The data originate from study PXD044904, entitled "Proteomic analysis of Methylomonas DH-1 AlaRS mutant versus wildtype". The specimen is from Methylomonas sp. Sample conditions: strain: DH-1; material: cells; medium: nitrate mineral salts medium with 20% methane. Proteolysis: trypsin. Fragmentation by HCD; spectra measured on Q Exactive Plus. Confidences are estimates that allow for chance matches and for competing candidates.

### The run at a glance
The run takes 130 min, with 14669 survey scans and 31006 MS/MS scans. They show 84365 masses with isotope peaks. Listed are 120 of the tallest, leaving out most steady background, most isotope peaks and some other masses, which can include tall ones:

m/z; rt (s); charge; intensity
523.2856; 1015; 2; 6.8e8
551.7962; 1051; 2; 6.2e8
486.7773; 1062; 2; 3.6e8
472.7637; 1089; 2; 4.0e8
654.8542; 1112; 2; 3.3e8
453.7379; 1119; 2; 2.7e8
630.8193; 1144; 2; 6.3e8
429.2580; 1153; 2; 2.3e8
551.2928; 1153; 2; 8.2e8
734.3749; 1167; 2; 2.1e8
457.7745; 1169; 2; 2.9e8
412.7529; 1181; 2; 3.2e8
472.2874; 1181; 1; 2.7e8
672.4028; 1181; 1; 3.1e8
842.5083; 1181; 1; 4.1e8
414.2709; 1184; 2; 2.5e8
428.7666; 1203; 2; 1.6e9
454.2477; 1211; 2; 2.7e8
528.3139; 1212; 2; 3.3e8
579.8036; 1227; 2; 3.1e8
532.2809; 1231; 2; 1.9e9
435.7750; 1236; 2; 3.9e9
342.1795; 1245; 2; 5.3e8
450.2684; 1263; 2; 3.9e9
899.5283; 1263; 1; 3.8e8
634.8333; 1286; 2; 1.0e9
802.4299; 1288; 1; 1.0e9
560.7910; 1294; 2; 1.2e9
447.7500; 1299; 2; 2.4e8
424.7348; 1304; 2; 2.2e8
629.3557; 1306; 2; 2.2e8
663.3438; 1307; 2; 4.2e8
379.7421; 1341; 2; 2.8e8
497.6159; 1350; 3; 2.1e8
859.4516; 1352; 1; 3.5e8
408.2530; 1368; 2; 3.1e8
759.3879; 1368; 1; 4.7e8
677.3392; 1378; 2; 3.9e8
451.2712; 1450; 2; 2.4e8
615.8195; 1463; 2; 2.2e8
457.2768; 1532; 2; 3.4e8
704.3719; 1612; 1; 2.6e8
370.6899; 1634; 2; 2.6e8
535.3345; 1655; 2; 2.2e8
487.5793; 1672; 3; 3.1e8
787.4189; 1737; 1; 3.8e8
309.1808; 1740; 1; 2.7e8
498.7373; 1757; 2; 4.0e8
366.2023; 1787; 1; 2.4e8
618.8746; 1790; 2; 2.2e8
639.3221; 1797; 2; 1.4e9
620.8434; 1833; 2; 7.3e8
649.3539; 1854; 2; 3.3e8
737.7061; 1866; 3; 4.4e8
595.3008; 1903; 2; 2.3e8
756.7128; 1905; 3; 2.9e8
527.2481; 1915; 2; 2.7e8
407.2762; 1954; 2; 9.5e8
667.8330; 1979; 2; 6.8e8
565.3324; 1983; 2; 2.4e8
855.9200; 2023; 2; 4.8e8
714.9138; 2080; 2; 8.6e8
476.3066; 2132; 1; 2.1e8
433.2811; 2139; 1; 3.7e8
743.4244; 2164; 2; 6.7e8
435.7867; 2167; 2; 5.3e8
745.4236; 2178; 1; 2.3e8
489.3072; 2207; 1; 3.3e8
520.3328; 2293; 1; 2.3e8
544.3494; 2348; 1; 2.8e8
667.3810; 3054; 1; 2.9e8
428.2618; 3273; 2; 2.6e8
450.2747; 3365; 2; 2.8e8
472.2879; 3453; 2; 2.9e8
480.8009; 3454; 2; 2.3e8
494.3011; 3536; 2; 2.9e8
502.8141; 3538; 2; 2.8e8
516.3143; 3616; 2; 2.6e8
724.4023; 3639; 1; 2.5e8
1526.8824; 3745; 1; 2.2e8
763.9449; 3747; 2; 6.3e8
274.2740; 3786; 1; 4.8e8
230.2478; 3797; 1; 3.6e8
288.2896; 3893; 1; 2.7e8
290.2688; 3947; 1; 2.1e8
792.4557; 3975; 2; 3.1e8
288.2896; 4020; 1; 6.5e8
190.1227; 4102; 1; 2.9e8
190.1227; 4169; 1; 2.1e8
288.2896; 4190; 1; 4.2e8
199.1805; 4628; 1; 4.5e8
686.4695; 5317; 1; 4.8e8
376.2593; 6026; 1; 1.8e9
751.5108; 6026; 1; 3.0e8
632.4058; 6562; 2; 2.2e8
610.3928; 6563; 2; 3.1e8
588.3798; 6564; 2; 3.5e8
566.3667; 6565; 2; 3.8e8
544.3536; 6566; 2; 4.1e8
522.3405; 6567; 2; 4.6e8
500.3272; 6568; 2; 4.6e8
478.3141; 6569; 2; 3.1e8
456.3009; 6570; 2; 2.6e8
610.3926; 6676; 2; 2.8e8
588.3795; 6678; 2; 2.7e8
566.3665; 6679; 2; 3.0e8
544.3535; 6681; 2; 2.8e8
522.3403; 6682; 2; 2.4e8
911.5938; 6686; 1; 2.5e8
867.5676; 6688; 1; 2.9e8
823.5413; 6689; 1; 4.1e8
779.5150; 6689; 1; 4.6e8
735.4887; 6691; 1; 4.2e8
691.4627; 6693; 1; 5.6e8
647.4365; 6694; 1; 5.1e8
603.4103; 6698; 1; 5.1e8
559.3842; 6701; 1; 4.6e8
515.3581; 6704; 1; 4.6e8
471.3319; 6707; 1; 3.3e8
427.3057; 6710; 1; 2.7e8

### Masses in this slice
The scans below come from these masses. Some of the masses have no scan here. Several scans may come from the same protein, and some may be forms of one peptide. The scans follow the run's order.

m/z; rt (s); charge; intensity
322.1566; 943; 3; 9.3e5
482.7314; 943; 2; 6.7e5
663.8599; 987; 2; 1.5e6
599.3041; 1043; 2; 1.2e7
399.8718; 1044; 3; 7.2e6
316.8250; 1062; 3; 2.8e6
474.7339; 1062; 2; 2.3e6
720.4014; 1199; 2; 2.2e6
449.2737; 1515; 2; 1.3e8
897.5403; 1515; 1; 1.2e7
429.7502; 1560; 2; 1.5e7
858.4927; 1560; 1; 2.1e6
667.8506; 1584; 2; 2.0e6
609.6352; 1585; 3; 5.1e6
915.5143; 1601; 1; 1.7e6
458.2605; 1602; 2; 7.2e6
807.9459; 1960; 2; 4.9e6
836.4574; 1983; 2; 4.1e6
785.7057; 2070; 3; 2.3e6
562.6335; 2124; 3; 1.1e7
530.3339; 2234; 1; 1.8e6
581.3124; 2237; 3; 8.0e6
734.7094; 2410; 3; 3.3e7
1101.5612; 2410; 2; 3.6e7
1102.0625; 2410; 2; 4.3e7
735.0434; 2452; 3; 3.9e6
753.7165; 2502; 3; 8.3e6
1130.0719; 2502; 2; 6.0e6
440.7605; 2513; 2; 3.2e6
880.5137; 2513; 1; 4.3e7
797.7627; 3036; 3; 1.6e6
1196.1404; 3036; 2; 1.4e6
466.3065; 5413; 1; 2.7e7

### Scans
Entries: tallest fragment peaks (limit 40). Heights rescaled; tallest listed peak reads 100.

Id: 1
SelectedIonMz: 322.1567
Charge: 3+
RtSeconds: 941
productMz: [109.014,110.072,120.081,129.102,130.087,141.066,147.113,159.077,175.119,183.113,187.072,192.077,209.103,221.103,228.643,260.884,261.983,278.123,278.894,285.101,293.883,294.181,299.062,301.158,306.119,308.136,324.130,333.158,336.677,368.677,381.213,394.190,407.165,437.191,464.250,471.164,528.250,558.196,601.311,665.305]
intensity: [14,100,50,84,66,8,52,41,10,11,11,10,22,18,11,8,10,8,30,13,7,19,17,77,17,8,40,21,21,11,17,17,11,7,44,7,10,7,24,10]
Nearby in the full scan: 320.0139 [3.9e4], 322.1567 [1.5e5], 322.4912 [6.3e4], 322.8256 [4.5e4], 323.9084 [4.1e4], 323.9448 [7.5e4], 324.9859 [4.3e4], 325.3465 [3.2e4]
Call: LDAHM[+15.9949]SFK [very strong]
From: Uncharacterized protein (A1507_06660, A0A177NNT3, Methylomonas koyamae)
Marked peaks:
y1: 147.113
y2: 294.181
y3: 381.213
y4: 528.250
y5: 665.305
y5^2: 333.158
y6^2: 368.677
y1-H2O: 129.102
y1-NH3: 130.087
y4-CH4SO: 464.250
y5-CH4SO: 601.311
y5-CH4SO^2: 301.158
y6-CH4SO^2: 336.677
internal DAH: 324.130
internal DAHM[+15.9949]: 471.164
imm. H: 110.072
imm. F: 120.081

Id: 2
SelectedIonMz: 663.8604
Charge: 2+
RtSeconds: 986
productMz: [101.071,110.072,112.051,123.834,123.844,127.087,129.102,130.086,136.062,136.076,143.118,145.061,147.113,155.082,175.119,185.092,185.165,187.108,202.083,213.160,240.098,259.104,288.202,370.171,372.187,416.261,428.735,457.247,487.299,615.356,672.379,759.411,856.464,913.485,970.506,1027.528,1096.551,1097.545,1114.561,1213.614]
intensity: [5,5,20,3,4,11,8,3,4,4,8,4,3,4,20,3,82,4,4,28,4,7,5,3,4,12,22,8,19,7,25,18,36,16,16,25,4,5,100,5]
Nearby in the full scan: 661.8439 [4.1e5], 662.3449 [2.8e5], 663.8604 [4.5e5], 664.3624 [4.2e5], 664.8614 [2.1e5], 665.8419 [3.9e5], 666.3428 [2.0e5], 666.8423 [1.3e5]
Call: IVSGGGPSGQAGAIR [moderate] / LVSGGGPSGQAGAIR [very weak]
Leucine and isoleucine cannot be told apart here.
From: Small ribosomal subunit protein uS9 (rpsI, A0A177MXW3, Methylomonas koyamae)
Marked peaks (first sequence):
y1: 175.119
y2: 288.202
y4: 416.261
y5: 487.299
y6: 615.356
y7: 672.379
y8: 759.411
y9: 856.464
y9^2: 428.735
y10: 913.485
y10^2: 457.247
y11: 970.506
y12: 1027.528
y13: 1114.561
b2: 213.160
y13-H2O: 1096.551
a2: 185.165
internal GP-CO: 127.087
internal SG: 145.061
internal GP: 155.082
internal PS: 185.092
internal VS: 187.108
internal SGG: 202.083
internal SGGG: 259.104
internal PSGQ: 370.171
imm. Q: 101.071
y13-H2O M+1: 1097.545

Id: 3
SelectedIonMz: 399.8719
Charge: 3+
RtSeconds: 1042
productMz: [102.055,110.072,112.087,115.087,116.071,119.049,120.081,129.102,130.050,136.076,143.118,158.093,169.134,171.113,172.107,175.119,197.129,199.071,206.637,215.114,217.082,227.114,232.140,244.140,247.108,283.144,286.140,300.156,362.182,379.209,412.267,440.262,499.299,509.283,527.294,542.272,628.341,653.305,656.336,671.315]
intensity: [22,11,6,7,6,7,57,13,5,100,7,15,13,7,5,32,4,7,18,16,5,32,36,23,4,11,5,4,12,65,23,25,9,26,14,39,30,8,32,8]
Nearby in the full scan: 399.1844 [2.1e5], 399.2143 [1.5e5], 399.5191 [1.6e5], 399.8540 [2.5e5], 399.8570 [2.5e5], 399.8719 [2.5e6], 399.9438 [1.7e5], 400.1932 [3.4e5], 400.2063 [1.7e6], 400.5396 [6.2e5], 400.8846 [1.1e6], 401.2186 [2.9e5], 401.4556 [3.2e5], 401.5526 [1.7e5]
Call: SRPVSEYFGR [very strong]
From: Small ribosomal subunit protein uS9 (rpsI, A0A177MXW3, Methylomonas koyamae)
Marked peaks:
y1: 175.119
y2: 232.140
y3: 379.209
y4: 542.272
y5: 671.315
b2: 244.140
b4: 440.262
b5: 527.294
b6: 656.336
y1-NH3: 158.093
y2-NH3: 215.114
y3-NH3: 362.182
y5-H2O: 653.305
b2-NH3: 227.114
b5-H2O: 509.283
a4: 412.267
a5: 499.299
a6: 628.341
internal PV-CO: 169.134
internal PV: 197.129
internal SE-H2O: 199.071
internal SE: 217.082
imm. E: 102.055
imm. R-NH3: 112.087
imm. F: 120.081
imm. Y: 136.076

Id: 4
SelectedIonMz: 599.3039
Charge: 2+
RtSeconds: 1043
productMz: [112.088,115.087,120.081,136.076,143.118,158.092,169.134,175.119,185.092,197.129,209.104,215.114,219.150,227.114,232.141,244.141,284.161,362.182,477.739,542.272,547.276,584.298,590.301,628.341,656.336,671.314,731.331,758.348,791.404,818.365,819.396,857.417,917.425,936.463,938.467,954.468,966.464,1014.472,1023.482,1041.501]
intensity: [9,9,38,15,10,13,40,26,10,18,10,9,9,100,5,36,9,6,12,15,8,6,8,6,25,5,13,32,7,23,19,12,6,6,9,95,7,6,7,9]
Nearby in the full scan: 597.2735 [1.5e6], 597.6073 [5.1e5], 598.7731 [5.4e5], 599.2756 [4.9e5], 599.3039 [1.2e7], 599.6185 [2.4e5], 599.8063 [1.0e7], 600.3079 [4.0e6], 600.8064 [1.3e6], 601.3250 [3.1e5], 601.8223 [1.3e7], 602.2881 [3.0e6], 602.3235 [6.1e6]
Same neutral mass as scan 3, in a different charge state and at about the same time. Shared peaks include scan 3's b2, b6, y1, y2, y4 and y5.
Call: SRPVSEYFGR [very strong]
From: Small ribosomal subunit protein uS9 (rpsI, A0A177MXW3, Methylomonas koyamae)
Marked peaks:
y1: 175.119
y2: 232.141
y4: 542.272
y5: 671.314
y6: 758.348
y7: 857.417
y8: 954.468
y8^2: 477.739
b2: 244.141
b6: 656.336
b7: 819.396
b8: 966.464
b9: 1023.482
y1-NH3: 158.092
y2-NH3: 215.114
y3-NH3: 362.182
y8-H2O: 936.463
y9-NH3^2: 547.276
b2-NH3: 227.114
a6: 628.341
a7: 791.404
a8: 938.467
p-H2O^2: 590.301
internal PV-CO: 169.134
internal PV: 197.129
internal PVS: 284.161
imm. R-NH3: 112.088
imm. F: 120.081
imm. Y: 136.076

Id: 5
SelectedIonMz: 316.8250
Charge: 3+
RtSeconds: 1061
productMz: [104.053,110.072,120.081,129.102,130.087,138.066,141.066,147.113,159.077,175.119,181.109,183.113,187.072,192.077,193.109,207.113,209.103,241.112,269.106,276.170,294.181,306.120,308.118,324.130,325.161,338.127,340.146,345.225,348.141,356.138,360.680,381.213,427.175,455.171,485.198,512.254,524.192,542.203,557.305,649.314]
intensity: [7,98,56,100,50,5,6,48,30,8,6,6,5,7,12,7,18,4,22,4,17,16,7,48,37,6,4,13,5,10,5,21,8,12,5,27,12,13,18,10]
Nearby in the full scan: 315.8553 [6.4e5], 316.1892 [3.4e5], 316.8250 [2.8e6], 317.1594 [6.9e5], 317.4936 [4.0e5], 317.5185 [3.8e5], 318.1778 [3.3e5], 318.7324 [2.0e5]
Relative to scan 1, the neutral mass is about 16.00 Da lighter. The peaks in common include that scan's y1, y2 and y3. Shifted by that mass, divided by the ion's charge: scan 1's y4 to 512.254, y5 to 649.314, y5^2 to 325.161, y6^2 to 360.680.
Call: LDAHMSFK [very strong]
From: Uncharacterized protein (A1507_06660, A0A177NNT3, Methylomonas koyamae)
Marked peaks:
y1: 147.113
y2: 294.181
y3: 381.213
y4: 512.254
y5: 649.314
y5^2: 325.161
y6^2: 360.680
y1-H2O: 129.102
y1-NH3: 130.087
y2-H2O: 276.170
internal DA-CO: 159.077
internal AH-CO: 181.109
internal DA: 187.072
internal AH: 209.103
internal HM-CO: 241.112
internal HM: 269.106
internal DAH: 324.130
internal HMS-H2O: 338.127
internal AHM: 340.146
internal HMS: 356.138
internal AHMS: 427.175
internal DAHM: 455.171
imm. M: 104.053
imm. H: 110.072
imm. F: 120.081

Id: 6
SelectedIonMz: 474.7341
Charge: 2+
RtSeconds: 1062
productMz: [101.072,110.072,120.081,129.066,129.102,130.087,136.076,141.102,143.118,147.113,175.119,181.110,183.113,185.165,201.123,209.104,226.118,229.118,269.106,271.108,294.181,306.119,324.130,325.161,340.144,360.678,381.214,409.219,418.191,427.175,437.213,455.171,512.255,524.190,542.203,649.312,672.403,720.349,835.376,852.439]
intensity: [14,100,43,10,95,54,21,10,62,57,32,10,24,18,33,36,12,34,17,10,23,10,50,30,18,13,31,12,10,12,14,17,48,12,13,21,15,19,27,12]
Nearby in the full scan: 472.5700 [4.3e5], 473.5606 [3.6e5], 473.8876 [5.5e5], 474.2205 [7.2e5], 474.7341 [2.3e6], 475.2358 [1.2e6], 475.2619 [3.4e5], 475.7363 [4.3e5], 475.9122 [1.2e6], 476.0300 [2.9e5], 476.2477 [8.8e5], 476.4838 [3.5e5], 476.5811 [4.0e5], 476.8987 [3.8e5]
The same neutral mass as scan 5, at another charge and at about the same time. The peaks in common include scan 5's y1, y2, y3, y4, y5, y5^2 and y6^2.
Call: LDAHMSFK [very strong]
From: Uncharacterized protein (A1507_06660, A0A177NNT3, Methylomonas koyamae)
Marked peaks:
y1: 147.113
y2: 294.181
y3: 381.214
y4: 512.255
y5: 649.312
y5^2: 325.161
y6: 720.349
y6^2: 360.678
y7: 835.376
y7^2: 418.191
b2: 229.118
b4: 437.213
y1-H2O: 129.102
y1-NH3: 130.087
a2: 201.123
a4: 409.219
internal AH-CO: 181.110
internal AH: 209.104
internal HM: 269.106
internal DAH: 324.130
internal AHM: 340.144
internal AHMS: 427.175
internal DAHM: 455.171
imm. H: 110.072
imm. F: 120.081

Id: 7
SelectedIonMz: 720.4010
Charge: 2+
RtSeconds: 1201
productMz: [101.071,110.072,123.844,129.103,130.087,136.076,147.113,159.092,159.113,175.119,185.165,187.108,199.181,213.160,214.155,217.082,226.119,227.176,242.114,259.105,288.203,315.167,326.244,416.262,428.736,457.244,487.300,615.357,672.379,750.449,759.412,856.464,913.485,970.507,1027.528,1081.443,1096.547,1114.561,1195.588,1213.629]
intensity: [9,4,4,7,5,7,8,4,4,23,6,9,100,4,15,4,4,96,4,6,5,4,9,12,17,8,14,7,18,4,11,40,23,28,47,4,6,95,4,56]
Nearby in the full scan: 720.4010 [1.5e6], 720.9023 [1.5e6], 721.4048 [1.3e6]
Call: IIVSGGGPSGQAGAIR [moderate] / ILVSGGGPSGQAGAIR [very weak]
Leucine and isoleucine cannot be told apart here.
From: Small ribosomal subunit protein uS9 (rpsI, A0A177MXW3, Methylomonas koyamae)
Marked peaks (first sequence):
y1: 175.119
y2: 288.203
y4: 416.262
y5: 487.300
y6: 615.357
y7: 672.379
y8: 759.412
y9: 856.464
y9^2: 428.736
y10: 913.485
y10^2: 457.244
y11: 970.507
y12: 1027.528
y13: 1114.561
y14: 1213.629
b2: 227.176
b3: 326.244
y13-H2O: 1096.547
a2: 199.181
internal VS-CO: 159.113
internal IV-CO: 185.165
internal VS: 187.108
internal IV: 213.160
internal GPS: 242.114
internal SGGG: 259.105
imm. Q: 101.071

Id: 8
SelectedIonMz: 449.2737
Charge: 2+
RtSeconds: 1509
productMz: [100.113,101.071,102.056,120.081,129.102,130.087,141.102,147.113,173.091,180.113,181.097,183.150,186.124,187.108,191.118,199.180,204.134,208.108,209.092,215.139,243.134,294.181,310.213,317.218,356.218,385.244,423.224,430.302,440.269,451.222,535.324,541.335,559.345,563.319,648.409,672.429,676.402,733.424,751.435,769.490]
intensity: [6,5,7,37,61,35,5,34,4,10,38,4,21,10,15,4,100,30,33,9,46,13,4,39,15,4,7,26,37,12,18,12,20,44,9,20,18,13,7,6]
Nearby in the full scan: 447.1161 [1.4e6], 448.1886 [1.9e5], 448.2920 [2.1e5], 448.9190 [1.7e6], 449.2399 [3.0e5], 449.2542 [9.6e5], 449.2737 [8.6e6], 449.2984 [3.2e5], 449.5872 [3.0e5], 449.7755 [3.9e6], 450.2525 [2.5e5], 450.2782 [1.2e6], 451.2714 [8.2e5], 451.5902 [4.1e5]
Call: QPLELLGK [very strong]
From: Small ribosomal subunit protein uS9 (rpsI, A0A177MXW3, Methylomonas koyamae)
Marked peaks:
y1: 147.113
y2: 204.134
y3: 317.218
y4: 430.302
y5: 559.345
y6: 672.429
y7^2: 385.244
b7: 751.435
y1-H2O: 129.102
y1-NH3: 130.087
y2-H2O: 186.124
y2-NH3: 187.108
y5-H2O: 541.335
b2-H2O: 208.108
b2-NH3: 209.092
b4-NH3: 451.222
b5-H2O: 563.319
b6-H2O: 676.402
b7-H2O: 733.424
a1: 101.071
p-H2O^2: 440.269
internal LE-CO: 215.139
internal LE: 243.134
internal LEL: 356.218
imm. E: 102.056

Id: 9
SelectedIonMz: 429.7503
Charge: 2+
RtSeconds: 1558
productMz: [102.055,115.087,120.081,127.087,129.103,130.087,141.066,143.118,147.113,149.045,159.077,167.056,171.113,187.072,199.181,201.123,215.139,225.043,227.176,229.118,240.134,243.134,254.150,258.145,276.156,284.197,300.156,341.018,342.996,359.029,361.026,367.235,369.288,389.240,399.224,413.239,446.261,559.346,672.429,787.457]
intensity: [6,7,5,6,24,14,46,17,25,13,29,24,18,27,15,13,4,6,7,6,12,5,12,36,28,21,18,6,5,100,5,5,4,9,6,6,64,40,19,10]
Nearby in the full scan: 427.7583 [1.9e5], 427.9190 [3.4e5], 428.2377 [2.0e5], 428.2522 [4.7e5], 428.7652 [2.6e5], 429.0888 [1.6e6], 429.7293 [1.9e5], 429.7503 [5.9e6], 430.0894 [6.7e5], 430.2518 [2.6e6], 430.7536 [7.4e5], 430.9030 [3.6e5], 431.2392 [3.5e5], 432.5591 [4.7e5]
Call: ADLLGLEK [very strong]
From: ABC transporter (A1356_04660, A0A177PGS8, Methylomonas koyamae)
Marked peaks:
y1: 147.113
y2: 276.156
y3: 389.240
y4: 446.261
y5: 559.346
y6: 672.429
y7: 787.457
b2: 187.072
b3: 300.156
b4: 413.239
y1-H2O: 129.103
y1-NH3: 130.087
y2-H2O: 258.145
a2: 159.077
internal LG-CO: 143.118
internal LG: 171.113
internal LL-CO: 199.181
internal DL-CO: 201.123
internal LE-CO: 215.139
internal LL: 227.176
internal DL: 229.118
internal LE: 243.134
internal LLG: 284.197
internal DLLG: 399.224
imm. E: 102.055

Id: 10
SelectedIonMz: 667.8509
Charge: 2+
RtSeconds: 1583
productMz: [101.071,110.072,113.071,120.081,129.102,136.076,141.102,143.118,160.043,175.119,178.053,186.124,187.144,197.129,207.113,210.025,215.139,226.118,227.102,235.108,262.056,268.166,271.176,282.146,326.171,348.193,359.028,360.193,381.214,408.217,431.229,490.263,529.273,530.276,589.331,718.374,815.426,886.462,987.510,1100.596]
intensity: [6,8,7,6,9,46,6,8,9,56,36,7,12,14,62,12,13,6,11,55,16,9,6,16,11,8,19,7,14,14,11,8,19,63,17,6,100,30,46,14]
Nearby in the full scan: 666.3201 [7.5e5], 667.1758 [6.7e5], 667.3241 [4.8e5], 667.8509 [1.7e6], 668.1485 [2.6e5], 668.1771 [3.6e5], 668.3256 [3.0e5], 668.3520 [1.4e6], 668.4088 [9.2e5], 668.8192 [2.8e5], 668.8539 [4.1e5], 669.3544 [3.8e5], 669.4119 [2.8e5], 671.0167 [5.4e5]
Call: AYLTAPEVVTDR [very strong]
From: Uncharacterized protein (A1356_09005, A0A291IE17, Methylomonas koyamae)
Marked peaks:
y1: 175.119
y4: 490.263
y5: 589.331
y6: 718.374
y7: 815.426
y7^2: 408.217
y8: 886.462
y9: 987.510
y10: 1100.596
b2: 235.108
b3: 348.193
b4-H2O: 431.229
a2: 207.113
internal LT-CO: 187.144
internal LT-H2O: 197.129
internal LT: 215.139
internal PE: 227.102
internal PEV: 326.171
imm. Y: 136.076

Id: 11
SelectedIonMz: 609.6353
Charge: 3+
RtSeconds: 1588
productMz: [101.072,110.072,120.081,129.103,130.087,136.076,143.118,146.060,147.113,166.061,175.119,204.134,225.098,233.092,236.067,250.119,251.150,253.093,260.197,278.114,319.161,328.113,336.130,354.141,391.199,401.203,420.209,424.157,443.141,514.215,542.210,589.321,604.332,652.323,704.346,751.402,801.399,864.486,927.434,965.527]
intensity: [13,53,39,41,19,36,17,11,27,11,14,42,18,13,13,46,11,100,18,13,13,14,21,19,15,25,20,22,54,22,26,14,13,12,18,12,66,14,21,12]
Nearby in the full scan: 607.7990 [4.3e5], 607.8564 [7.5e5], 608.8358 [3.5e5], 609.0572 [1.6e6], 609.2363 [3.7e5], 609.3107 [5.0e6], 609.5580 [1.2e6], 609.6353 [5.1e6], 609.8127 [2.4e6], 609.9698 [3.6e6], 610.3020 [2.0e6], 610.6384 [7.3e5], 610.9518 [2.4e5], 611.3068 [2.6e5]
Call: NYLIHDGNVPDDDVLK [very strong]
From: ABC transporter (A1356_04660, A0A177PGS8, Methylomonas koyamae)
Marked peaks:
y1: 147.113
y2: 260.197
y5: 589.321
y6: 704.346
y7: 801.399
y7^2: 401.203
b2: 278.114
b3: 391.199
b8: 927.434
y1-H2O: 129.103
y1-NH3: 130.087
a2: 250.119
internal PDD: 328.113
internal HDGN: 424.157
internal PDDD: 443.141
internal PDDDV: 542.210
imm. H: 110.072
imm. Y: 136.076
Another precursor seems to contribute: DHTLFALTDGK, 2+, precursor 609.31. Ions: y2 204.134, b2 253.093, y3 319.161, b3 354.141, y4 420.209, y6 604.332, y7 751.402, y8 864.486, y9 965.527

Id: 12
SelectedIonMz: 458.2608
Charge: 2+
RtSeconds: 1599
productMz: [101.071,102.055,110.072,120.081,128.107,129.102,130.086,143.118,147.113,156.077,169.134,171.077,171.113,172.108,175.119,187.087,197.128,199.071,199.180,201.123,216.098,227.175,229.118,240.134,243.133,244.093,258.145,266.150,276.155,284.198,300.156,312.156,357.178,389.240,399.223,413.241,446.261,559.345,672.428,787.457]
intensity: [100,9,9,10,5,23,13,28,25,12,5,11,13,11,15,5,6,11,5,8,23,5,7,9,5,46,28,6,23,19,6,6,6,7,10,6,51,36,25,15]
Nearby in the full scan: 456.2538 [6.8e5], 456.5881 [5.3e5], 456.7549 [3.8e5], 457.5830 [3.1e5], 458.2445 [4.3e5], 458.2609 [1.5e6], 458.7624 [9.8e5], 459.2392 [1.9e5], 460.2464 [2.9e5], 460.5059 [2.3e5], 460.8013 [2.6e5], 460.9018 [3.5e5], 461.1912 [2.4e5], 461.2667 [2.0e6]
Against scan 9, this peptide measures about 57.02 Da heavier. Recurring here: that scan's y1, y2, y3, y4, y5, y6 and y7. Shifted by that mass: that scan's b2 to 244.093, b3 to 357.178.
Call: [+57.0215]-ADLLGLEK [strong]
From: ABC transporter (A1356_04660, A0A177PGS8, Methylomonas koyamae)
Marked peaks:
y1: 147.113
y2: 276.155
y3: 389.240
y4: 446.261
y5: 559.345
y6: 672.428
y7: 787.457
b2: 244.093
b3: 357.178
y1-H2O: 129.102
y1-NH3: 130.086
y2-H2O: 258.145
a1: 101.071
a2: 216.098
internal LG-CO: 143.118
internal LG: 171.113
internal LL-CO: 199.180
internal DL-CO: 201.123
internal LL: 227.175
internal DL: 229.118
internal LE: 243.133
internal LLG: 284.198
internal GLE: 300.156
internal DLLG: 399.223
internal LGLE: 413.241
imm. E: 102.055

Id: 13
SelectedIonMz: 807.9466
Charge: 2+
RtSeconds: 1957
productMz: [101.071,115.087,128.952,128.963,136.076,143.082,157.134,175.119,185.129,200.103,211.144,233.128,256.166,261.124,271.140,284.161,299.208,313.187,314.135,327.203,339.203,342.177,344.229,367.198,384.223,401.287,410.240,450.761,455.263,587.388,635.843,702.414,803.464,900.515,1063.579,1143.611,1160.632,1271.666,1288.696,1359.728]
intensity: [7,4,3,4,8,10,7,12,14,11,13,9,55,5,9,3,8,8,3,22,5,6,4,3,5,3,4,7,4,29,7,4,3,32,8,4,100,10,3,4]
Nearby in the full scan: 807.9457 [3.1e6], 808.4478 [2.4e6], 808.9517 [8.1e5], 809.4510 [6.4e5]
Call: AALAQPYPTDSVLLR [very strong]
From: Uncharacterized protein (A1356_09005, A0A291IE17, Methylomonas koyamae)
Marked peaks:
y1: 175.119
y3: 401.287
y5: 587.388
y6: 702.414
y7: 803.464
y8: 900.515
y8^2: 450.761
y9: 1063.579
y10: 1160.632
y11: 1288.696
y12: 1359.728
b2: 143.082
b3: 256.166
b4: 327.203
b5: 455.263
y10-NH3: 1143.611
y11-NH3: 1271.666
y11-H2O^2: 635.843
a2: 115.087
a4: 299.208
internal AL-CO: 157.134
internal AL: 185.129
internal AQ: 200.103
internal PY-CO: 233.128
internal PY: 261.124
internal LAQ: 313.187
internal PTD: 314.135
internal ALAQ: 384.223
internal LAQP: 410.240
imm. Q: 101.071
imm. Y: 136.076

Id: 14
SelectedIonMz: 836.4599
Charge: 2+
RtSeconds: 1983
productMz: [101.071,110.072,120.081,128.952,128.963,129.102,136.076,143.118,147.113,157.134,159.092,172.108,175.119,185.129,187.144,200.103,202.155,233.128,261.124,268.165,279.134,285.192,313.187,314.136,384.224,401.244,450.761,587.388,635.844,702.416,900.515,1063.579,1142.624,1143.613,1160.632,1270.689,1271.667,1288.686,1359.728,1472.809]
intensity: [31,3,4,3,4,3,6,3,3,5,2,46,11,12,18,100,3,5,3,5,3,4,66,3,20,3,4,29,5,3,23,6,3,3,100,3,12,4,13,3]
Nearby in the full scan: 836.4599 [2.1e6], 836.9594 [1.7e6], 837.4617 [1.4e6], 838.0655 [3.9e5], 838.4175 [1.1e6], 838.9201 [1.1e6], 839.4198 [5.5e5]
Against scan 13, the neutral mass is about 57.03 Da heavier. Recurring here: that scan's y5, y6, y8, y8^2, y9, y10, y11 and y12. Shifted by that mass: scan 13's b2 to 200.103, b3 to 313.187, b4 to 384.224.
Call: [+57.0215]-AALAQPYPTDSVLLR [moderate]
From: Uncharacterized protein (A1356_09005, A0A291IE17, Methylomonas koyamae), if the peptide is right
Marked peaks:
y1: 175.119
y5: 587.388
y6: 702.416
y8: 900.515
y8^2: 450.761
y9: 1063.579
y10: 1160.632
y11: 1288.686
y12: 1359.728
y13: 1472.809
b2: 200.103
b3: 313.187
b4: 384.224
y10-H2O: 1142.624
y10-NH3: 1143.613
y11-H2O: 1270.689
y11-NH3: 1271.667
y11-H2O^2: 635.844
a1: 101.071
a2: 172.108
a3: 285.192
internal AL-CO: 157.134
internal AL: 185.129
internal PY-CO: 233.128
internal PY: 261.124
internal PTD: 314.136
imm. Y: 136.076

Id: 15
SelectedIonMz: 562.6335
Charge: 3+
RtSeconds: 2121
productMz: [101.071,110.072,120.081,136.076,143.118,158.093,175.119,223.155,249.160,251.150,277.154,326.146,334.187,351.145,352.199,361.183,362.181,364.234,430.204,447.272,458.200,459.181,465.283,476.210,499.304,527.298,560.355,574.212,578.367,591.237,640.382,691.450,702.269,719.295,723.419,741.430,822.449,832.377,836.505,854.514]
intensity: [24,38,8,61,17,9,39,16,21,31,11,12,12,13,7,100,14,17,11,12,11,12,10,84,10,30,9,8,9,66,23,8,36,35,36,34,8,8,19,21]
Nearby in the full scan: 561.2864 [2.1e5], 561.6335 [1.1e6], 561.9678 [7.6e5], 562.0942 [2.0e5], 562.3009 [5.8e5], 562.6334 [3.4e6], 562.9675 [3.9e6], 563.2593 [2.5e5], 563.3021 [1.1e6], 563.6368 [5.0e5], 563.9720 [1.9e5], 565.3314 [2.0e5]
Call: YLIHITLLQDN[+0.9840]GER [very strong]
From: Uncharacterized protein (A1507_06660, A0A177NNT3, Methylomonas koyamae)
Marked peaks:
y1: 175.119
y3: 361.183
y4: 476.210
y5: 591.237
y6: 719.295
y7: 832.377
b2: 277.154
b4: 527.298
b5: 640.382
b6: 741.430
b7: 854.514
y1-NH3: 158.093
y4-H2O: 458.200
y4-NH3: 459.181
y5-NH3: 574.212
y6-NH3: 702.269
y6-H2O^2: 351.145
b6-H2O: 723.419
b7-H2O: 836.505
a2: 249.160
a4: 499.304
internal IH-CO: 223.155
internal IH: 251.150
internal HIT-H2O: 334.187
internal HIT: 352.199
internal LIH: 364.234
internal IHIT: 465.283
imm. Q: 101.071
imm. H: 110.072
imm. Y: 136.076

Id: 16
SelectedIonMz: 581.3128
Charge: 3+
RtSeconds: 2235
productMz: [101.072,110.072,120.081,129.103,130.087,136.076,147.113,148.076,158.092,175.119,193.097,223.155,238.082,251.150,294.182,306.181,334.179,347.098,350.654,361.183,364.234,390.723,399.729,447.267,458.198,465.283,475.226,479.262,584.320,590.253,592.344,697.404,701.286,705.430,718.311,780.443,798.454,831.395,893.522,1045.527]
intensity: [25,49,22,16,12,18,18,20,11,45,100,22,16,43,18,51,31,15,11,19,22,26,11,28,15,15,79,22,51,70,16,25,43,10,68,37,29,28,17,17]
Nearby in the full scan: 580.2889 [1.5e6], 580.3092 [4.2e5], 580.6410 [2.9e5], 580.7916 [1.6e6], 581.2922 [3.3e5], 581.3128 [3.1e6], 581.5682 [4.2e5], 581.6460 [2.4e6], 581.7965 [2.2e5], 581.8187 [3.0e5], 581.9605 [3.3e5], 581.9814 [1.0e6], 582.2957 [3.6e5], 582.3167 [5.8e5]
Call: [+57.0215]-YLIHITLLQDNGER [moderate]
From: Uncharacterized protein (A1507_06660, A0A177NNT3, Methylomonas koyamae), if the peptide is right
Marked peaks:
y1: 175.119
y3: 361.183
y4: 475.226
y5: 590.253
y6: 718.311
y7: 831.395
y9: 1045.527
b2: 334.179
b4: 584.320
b5: 697.404
b6: 798.454
b6^2: 399.729
y1-NH3: 158.092
y4-NH3: 458.198
y6-NH3: 701.286
y6-H2O^2: 350.654
b6-H2O: 780.443
b6-H2O^2: 390.723
b7-H2O: 893.522
a1: 193.097
a2: 306.181
internal IH-CO: 223.155
internal IH: 251.150
internal LIH: 364.234
internal IHIT: 465.283
imm. Q: 101.072
imm. H: 110.072
imm. Y: 136.076

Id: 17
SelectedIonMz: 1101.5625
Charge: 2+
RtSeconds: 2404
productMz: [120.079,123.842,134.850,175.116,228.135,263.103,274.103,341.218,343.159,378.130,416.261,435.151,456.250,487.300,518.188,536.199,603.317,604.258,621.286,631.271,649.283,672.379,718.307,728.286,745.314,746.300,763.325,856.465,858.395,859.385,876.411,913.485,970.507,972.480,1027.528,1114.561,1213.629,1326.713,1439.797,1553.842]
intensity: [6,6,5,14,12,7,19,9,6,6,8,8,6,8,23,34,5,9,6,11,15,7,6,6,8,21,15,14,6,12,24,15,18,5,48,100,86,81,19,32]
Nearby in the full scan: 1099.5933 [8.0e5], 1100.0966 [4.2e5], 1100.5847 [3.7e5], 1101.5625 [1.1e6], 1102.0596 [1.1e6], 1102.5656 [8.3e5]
Call: TGDFDINIIVSGGGPSGQAGAIR [very strong]
From: Small ribosomal subunit protein uS9 (rpsI, A0A177MXW3, Methylomonas koyamae)
Marked peaks:
y1: 175.116
y4: 416.261
y5: 487.300
y7: 672.379
y9: 856.465
y10: 913.485
y11: 970.507
y12: 1027.528
y13: 1114.561
y14: 1213.629
y15: 1326.713
y16: 1439.797
y17: 1553.842
b3: 274.103
b5: 536.199
b6: 649.283
b7: 763.325
b8: 876.411
b5-H2O: 518.188
b6-H2O: 631.271
b7-H2O: 745.314
b7-NH3: 746.300
b8-H2O: 858.395
b8-NH3: 859.385
a6: 621.286
internal IN: 228.135
internal DF: 263.103
internal INI: 341.218
internal DIN: 343.159
internal DFD: 378.130
internal GDFD: 435.151
imm. F: 120.079

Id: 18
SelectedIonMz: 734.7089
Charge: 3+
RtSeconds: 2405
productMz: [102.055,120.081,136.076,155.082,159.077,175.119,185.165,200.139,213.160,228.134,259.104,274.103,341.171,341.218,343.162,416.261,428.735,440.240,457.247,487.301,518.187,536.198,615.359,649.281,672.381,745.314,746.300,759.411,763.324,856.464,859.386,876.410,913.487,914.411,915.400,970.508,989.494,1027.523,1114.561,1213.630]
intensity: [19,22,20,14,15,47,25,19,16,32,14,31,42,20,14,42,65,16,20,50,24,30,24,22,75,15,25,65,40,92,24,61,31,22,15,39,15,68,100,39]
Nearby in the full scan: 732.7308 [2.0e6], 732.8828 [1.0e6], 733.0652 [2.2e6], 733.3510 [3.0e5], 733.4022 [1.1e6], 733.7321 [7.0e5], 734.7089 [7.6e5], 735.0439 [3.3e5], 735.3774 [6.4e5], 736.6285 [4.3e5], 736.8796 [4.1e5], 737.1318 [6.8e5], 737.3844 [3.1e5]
Same neutral mass as scan 17, at another charge and at about the same time. The peaks in common include scan 17's y5, y7, y9, y10, y11, y12, y13 and y14.
Call: TGDFDINIIVSGGGPSGQAGAIR [very strong]
From: Small ribosomal subunit protein uS9 (rpsI, A0A177MXW3, Methylomonas koyamae)
Marked peaks:
y1: 175.119
y4: 416.261
y5: 487.301
y6: 615.359
y7: 672.381
y8: 759.411
y9: 856.464
y9^2: 428.735
y10: 913.487
y10^2: 457.247
y11: 970.508
y12: 1027.523
y13: 1114.561
y14: 1213.630
b2: 159.077
b3: 274.103
b5: 536.198
b6: 649.281
b7: 763.324
b8: 876.410
b9: 989.494
b5-H2O: 518.187
b7-H2O: 745.314
b7-NH3: 746.300
b8-NH3: 859.386
internal GP: 155.082
internal IV-CO: 185.165
internal IN-CO: 200.139
internal IV: 213.160
internal IN: 228.134
internal SGGG: 259.104
internal INI: 341.218
internal DIN: 343.162
imm. F: 120.081

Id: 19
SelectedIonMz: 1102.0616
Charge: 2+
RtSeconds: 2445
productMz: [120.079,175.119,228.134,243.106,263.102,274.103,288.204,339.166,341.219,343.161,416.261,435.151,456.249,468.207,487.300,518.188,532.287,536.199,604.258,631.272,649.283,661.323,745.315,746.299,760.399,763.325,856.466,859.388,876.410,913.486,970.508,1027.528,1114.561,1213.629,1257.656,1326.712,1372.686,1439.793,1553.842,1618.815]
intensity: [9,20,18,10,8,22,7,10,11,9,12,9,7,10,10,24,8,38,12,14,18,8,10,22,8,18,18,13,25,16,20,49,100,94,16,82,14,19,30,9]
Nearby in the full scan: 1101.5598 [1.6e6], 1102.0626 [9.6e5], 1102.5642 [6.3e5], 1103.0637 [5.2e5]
Call: TGDFDINIIVSGGGPSGQAGAIR via the M+1 peak [very strong]
From: Small ribosomal subunit protein uS9 (rpsI, A0A177MXW3, Methylomonas koyamae)
Marked peaks:
y1: 175.119
y2: 288.204
y4: 416.261
y5: 487.300
y9: 856.466
y10: 913.486
y11: 970.508
y12: 1027.528
y13: 1114.561
y14: 1213.629
y15: 1326.712
y16: 1439.793
y17: 1553.842
b3: 274.103
b5: 536.199
b6: 649.283
b7: 763.325
b8: 876.410
b5-H2O: 518.188
b6-H2O: 631.272
b7-H2O: 745.315
b7-NH3: 746.299
b8-NH3: 859.388
internal IN: 228.134
internal DF: 263.102
internal INI: 341.219
internal DIN: 343.161
internal GDFD: 435.151
internal DINI: 456.249
imm. F: 120.079

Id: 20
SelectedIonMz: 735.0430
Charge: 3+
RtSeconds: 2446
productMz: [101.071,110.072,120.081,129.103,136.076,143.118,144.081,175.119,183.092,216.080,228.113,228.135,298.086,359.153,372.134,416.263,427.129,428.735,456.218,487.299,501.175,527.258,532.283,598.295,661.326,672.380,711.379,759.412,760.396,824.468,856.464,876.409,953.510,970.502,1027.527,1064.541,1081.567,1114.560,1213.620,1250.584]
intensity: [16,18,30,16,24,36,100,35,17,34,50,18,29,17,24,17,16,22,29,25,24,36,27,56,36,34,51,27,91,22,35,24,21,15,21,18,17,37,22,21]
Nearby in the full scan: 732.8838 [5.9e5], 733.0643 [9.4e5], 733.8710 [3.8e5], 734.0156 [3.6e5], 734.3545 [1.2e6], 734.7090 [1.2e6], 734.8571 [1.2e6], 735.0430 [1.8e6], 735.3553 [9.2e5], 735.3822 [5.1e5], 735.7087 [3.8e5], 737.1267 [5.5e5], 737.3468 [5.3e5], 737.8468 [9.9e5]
Call: TGDFDINIIVSGGGPSGQAGAIR via the M+1 peak [weak] / TADFDVNILVSGGGPSGQAGAIR via the M+1 peak [weak]
More than one peptide fits the precursor and some of the fragments.
From: Small ribosomal subunit protein uS9 (rpsI, A0A177MXW3, Methylomonas koyamae), if the peptide is right
Marked peaks (first sequence):
y1: 175.119
y4: 416.263
y5: 487.299
y7: 672.380
y8: 759.412
y9: 856.464
y9^2: 428.735
y11: 970.502
y12: 1027.527
y13: 1114.560
y14: 1213.620
b8: 876.409
imm. Q: 101.071
imm. F: 120.081

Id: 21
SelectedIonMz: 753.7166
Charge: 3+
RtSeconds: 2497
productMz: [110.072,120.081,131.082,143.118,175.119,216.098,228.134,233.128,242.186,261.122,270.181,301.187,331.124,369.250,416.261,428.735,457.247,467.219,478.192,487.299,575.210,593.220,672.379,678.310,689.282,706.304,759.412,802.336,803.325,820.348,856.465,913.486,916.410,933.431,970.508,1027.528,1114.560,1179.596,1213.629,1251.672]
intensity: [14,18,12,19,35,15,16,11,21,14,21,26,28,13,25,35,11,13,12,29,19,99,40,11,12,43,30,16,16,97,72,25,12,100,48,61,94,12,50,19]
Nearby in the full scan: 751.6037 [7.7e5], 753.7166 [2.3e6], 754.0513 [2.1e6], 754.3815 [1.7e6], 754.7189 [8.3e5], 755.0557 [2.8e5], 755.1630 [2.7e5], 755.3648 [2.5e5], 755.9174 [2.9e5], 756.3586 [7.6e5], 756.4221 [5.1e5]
Compared with scan 17, the neutral mass is about 57.02 Da heavier. Shared peaks include scan 17's y5, y7, y9, y10, y11, y12, y13 and y14. Shifted by that mass: scan 17's b3 to 331.124, b5 to 593.220, b6 to 706.304, b7 to 820.348, b8 to 933.431.
Call: [+57.0215]-TGDFDINIIVSGGGPSGQAGAIR [weak]
From: Small ribosomal subunit protein uS9 (rpsI, A0A177MXW3, Methylomonas koyamae), if the peptide is right
Marked peaks:
y1: 175.119
y4: 416.261
y5: 487.299
y7: 672.379
y8: 759.412
y9: 856.465
y9^2: 428.735
y10: 913.486
y10^2: 457.247
y11: 970.508
y12: 1027.528
y13: 1114.560
y14: 1213.629
b2: 216.098
b3: 331.124
b4: 478.192
b5: 593.220
b6: 706.304
b7: 820.348
b8: 933.431
b5-H2O: 575.210
b7-H2O: 802.336
b7-NH3: 803.325
b8-NH3: 916.410
a1: 131.082
a6: 678.310
internal IN: 228.134
imm. F: 120.081

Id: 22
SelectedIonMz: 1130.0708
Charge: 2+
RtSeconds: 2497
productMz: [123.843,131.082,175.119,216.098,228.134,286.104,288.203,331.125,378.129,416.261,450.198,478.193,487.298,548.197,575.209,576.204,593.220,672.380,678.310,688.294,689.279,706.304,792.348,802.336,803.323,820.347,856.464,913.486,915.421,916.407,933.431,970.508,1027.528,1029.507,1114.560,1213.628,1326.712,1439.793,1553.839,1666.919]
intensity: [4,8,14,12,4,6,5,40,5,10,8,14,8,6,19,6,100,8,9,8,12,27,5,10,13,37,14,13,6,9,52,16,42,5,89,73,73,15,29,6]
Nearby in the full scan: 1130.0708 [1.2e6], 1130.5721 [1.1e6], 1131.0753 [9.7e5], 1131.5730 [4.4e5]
Call: [+57.0215]-TGDFDINIIVSGGGPSGQAGAIR [weak]
From: Small ribosomal subunit protein uS9 (rpsI, A0A177MXW3, Methylomonas koyamae), if the peptide is right
Marked peaks:
y1: 175.119
y2: 288.203
y4: 416.261
y5: 487.298
y7: 672.380
y9: 856.464
y10: 913.486
y11: 970.508
y12: 1027.528
y13: 1114.560
y14: 1213.628
y15: 1326.712
y16: 1439.793
y17: 1553.839
y18: 1666.919
b2: 216.098
b3: 331.125
b4: 478.193
b5: 593.220
b6: 706.304
b7: 820.347
b8: 933.431
b5-H2O: 575.209
b6-H2O: 688.294
b7-H2O: 802.336
b7-NH3: 803.323
b8-H2O: 915.421
b8-NH3: 916.407
a1: 131.082
a4: 450.198
a6: 678.310
a7: 792.348
internal IN: 228.134
internal DFD: 378.129

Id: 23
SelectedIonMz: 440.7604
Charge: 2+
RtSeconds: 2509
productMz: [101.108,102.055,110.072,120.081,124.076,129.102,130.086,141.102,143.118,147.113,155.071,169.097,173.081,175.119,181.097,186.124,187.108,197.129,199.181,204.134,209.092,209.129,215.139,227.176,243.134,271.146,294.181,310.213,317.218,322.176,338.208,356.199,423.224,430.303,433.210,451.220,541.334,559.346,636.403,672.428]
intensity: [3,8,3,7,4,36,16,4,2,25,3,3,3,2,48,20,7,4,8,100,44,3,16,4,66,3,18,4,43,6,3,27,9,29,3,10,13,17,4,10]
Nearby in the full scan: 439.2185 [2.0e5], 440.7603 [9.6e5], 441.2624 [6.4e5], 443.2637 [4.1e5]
Against scan 8, this peptide measures about 17.03 Da lighter. Shared peaks include scan 8's y1, y2, y3, y4, y5 and y6.
Call: [-17.0265]-QPLELLGK [very strong]
From: Small ribosomal subunit protein uS9 (rpsI, A0A177MXW3, Methylomonas koyamae)
Marked peaks:
y1: 147.113
y2: 204.134
y3: 317.218
y4: 430.303
y5: 559.346
y6: 672.428
b2: 209.092
b3: 322.176
b4: 451.220
y1-H2O: 129.102
y1-NH3: 130.086
y2-H2O: 186.124
y2-NH3: 187.108
y5-H2O: 541.334
b4-H2O: 433.210
a2: 181.097
a3: 294.181
a4: 423.224
internal LL-CO: 199.181
internal LE-CO: 215.139
internal LL: 227.176
internal LE: 243.134
imm. K: 101.108
imm. E: 102.055

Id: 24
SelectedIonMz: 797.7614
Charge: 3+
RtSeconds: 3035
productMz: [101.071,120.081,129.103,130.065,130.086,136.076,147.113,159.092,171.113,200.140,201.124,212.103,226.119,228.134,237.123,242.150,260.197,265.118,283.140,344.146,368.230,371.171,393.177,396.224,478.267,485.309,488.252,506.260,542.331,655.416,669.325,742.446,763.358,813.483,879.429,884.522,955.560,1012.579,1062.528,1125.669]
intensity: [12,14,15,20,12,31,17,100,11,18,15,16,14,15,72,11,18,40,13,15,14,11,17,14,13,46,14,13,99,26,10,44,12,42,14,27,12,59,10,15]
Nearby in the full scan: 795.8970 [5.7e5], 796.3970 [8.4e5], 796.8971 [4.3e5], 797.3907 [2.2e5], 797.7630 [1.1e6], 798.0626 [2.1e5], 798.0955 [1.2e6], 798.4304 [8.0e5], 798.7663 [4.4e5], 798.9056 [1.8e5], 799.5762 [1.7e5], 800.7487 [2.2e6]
Call: TYAGIYLNPSWIGAAASIGPGALK [very strong]
From: ABC transporter (A1356_04660, A0A177PGS8, Methylomonas koyamae)
Marked peaks:
y1: 147.113
y2: 260.197
y5: 485.309
y6: 542.331
y7: 655.416
y8: 742.446
y9: 813.483
y10: 884.522
y11: 955.560
y12: 1012.579
y13: 1125.669
b2: 265.118
b4: 393.177
b5: 506.260
b6: 669.325
y1-H2O: 129.103
y1-NH3: 130.086
b5-H2O: 488.252
b8-NH3: 879.429
b10-H2O: 1062.528
a2: 237.123
a5: 478.267
internal GI: 171.113
internal LN-CO: 200.140
internal SI: 201.124
internal NP: 212.103
internal PGA: 226.119
internal LN: 228.134
internal AGI: 242.150
internal GPGA: 283.140
internal PSW: 371.171
imm. Y: 136.076
imm. W: 159.092

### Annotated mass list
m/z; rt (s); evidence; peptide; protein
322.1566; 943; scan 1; LDAHM[+15.9949]SFK; Uncharacterized protein (A0A177NNT3)
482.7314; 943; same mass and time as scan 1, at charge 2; LDAHM[+15.9949]SFK; Uncharacterized protein (A0A177NNT3)
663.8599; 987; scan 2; IVSGGGPSGQAGAIR (I or L uncertain); rpsI
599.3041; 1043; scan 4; SRPVSEYFGR; rpsI
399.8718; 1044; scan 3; SRPVSEYFGR; rpsI
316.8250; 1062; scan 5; LDAHMSFK; Uncharacterized protein (A0A177NNT3)
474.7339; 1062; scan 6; LDAHMSFK; Uncharacterized protein (A0A177NNT3)
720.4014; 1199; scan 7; IIVSGGGPSGQAGAIR (I or L uncertain); rpsI
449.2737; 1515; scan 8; QPLELLGK; rpsI
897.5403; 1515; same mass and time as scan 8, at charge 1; QPLELLGK; rpsI
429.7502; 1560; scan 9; ADLLGLEK; ABC transporter (A0A177PGS8)
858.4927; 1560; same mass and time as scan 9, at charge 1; ADLLGLEK; ABC transporter (A0A177PGS8)
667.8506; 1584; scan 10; AYLTAPEVVTDR; Uncharacterized protein (A0A291IE17)
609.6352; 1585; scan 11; NYLIHDGNVPDDDVLK; ABC transporter (A0A177PGS8)
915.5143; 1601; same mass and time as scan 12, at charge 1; [+57.0215]-ADLLGLEK; ABC transporter (A0A177PGS8)
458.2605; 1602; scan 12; [+57.0215]-ADLLGLEK; ABC transporter (A0A177PGS8)
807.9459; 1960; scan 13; AALAQPYPTDSVLLR; Uncharacterized protein (A0A291IE17)
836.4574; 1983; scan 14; [+57.0215]-AALAQPYPTDSVLLR (uncertain); Uncharacterized protein (A0A291IE17), if the peptide is right
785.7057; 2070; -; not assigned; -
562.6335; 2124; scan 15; YLIHITLLQDN[+0.9840]GER; Uncharacterized protein (A0A177NNT3)
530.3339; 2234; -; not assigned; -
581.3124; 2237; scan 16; [+57.0215]-YLIHITLLQDNGER (uncertain); Uncharacterized protein (A0A177NNT3), if the peptide is right
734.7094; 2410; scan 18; TGDFDINIIVSGGGPSGQAGAIR; rpsI
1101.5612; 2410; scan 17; TGDFDINIIVSGGGPSGQAGAIR; rpsI
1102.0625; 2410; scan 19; TGDFDINIIVSGGGPSGQAGAIR via the M+1 peak; rpsI
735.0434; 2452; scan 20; TGDFDINIIVSGGGPSGQAGAIR via the M+1 peak (uncertain); rpsI, if the peptide is right
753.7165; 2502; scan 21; [+57.0215]-TGDFDINIIVSGGGPSGQAGAIR (uncertain); rpsI, if the peptide is right
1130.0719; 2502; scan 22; [+57.0215]-TGDFDINIIVSGGGPSGQAGAIR (only a guess); rpsI, if the peptide is right
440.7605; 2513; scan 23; [-17.0265]-QPLELLGK; rpsI
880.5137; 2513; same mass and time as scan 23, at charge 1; [-17.0265]-QPLELLGK; rpsI
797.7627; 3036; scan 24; TYAGIYLNPSWIGAAASIGPGALK; ABC transporter (A0A177PGS8)
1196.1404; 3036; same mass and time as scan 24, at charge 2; TYAGIYLNPSWIGAAASIGPGALK; ABC transporter (A0A177PGS8)
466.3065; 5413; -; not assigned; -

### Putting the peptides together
- Scans 1, 5, 6 and 15: 2 peptides of Uncharacterized protein (A1507_06660, A0A177NNT3, Methylomonas koyamae). These scans cover residues 129-150 of its 197 residues. Scan 16 may belong here too.
- Scans 2, 3, 4, 7, 8, 17, 18, 19 and 23: 5 peptides of Small ribosomal subunit protein uS9 (rpsI, A0A177MXW3, Methylomonas koyamae). These scans cover residues 31-40 and 49-79 of its 129 residues. Scans 20, 21 and 22 may belong here too.
- Scans 9, 11, 12 and 24: 3 peptides of ABC transporter (A1356_04660, A0A177PGS8, Methylomonas koyamae). These scans cover residues 170-193, 199-206 and 228-243 of its 260 residues.
- Scans 10 and 13: 2 peptides of Uncharacterized protein (A1356_09005, A0A291IE17, Methylomonas koyamae). These scans cover residues 19-30 and 134-148 of its 240 residues. Scan 14 may belong here too.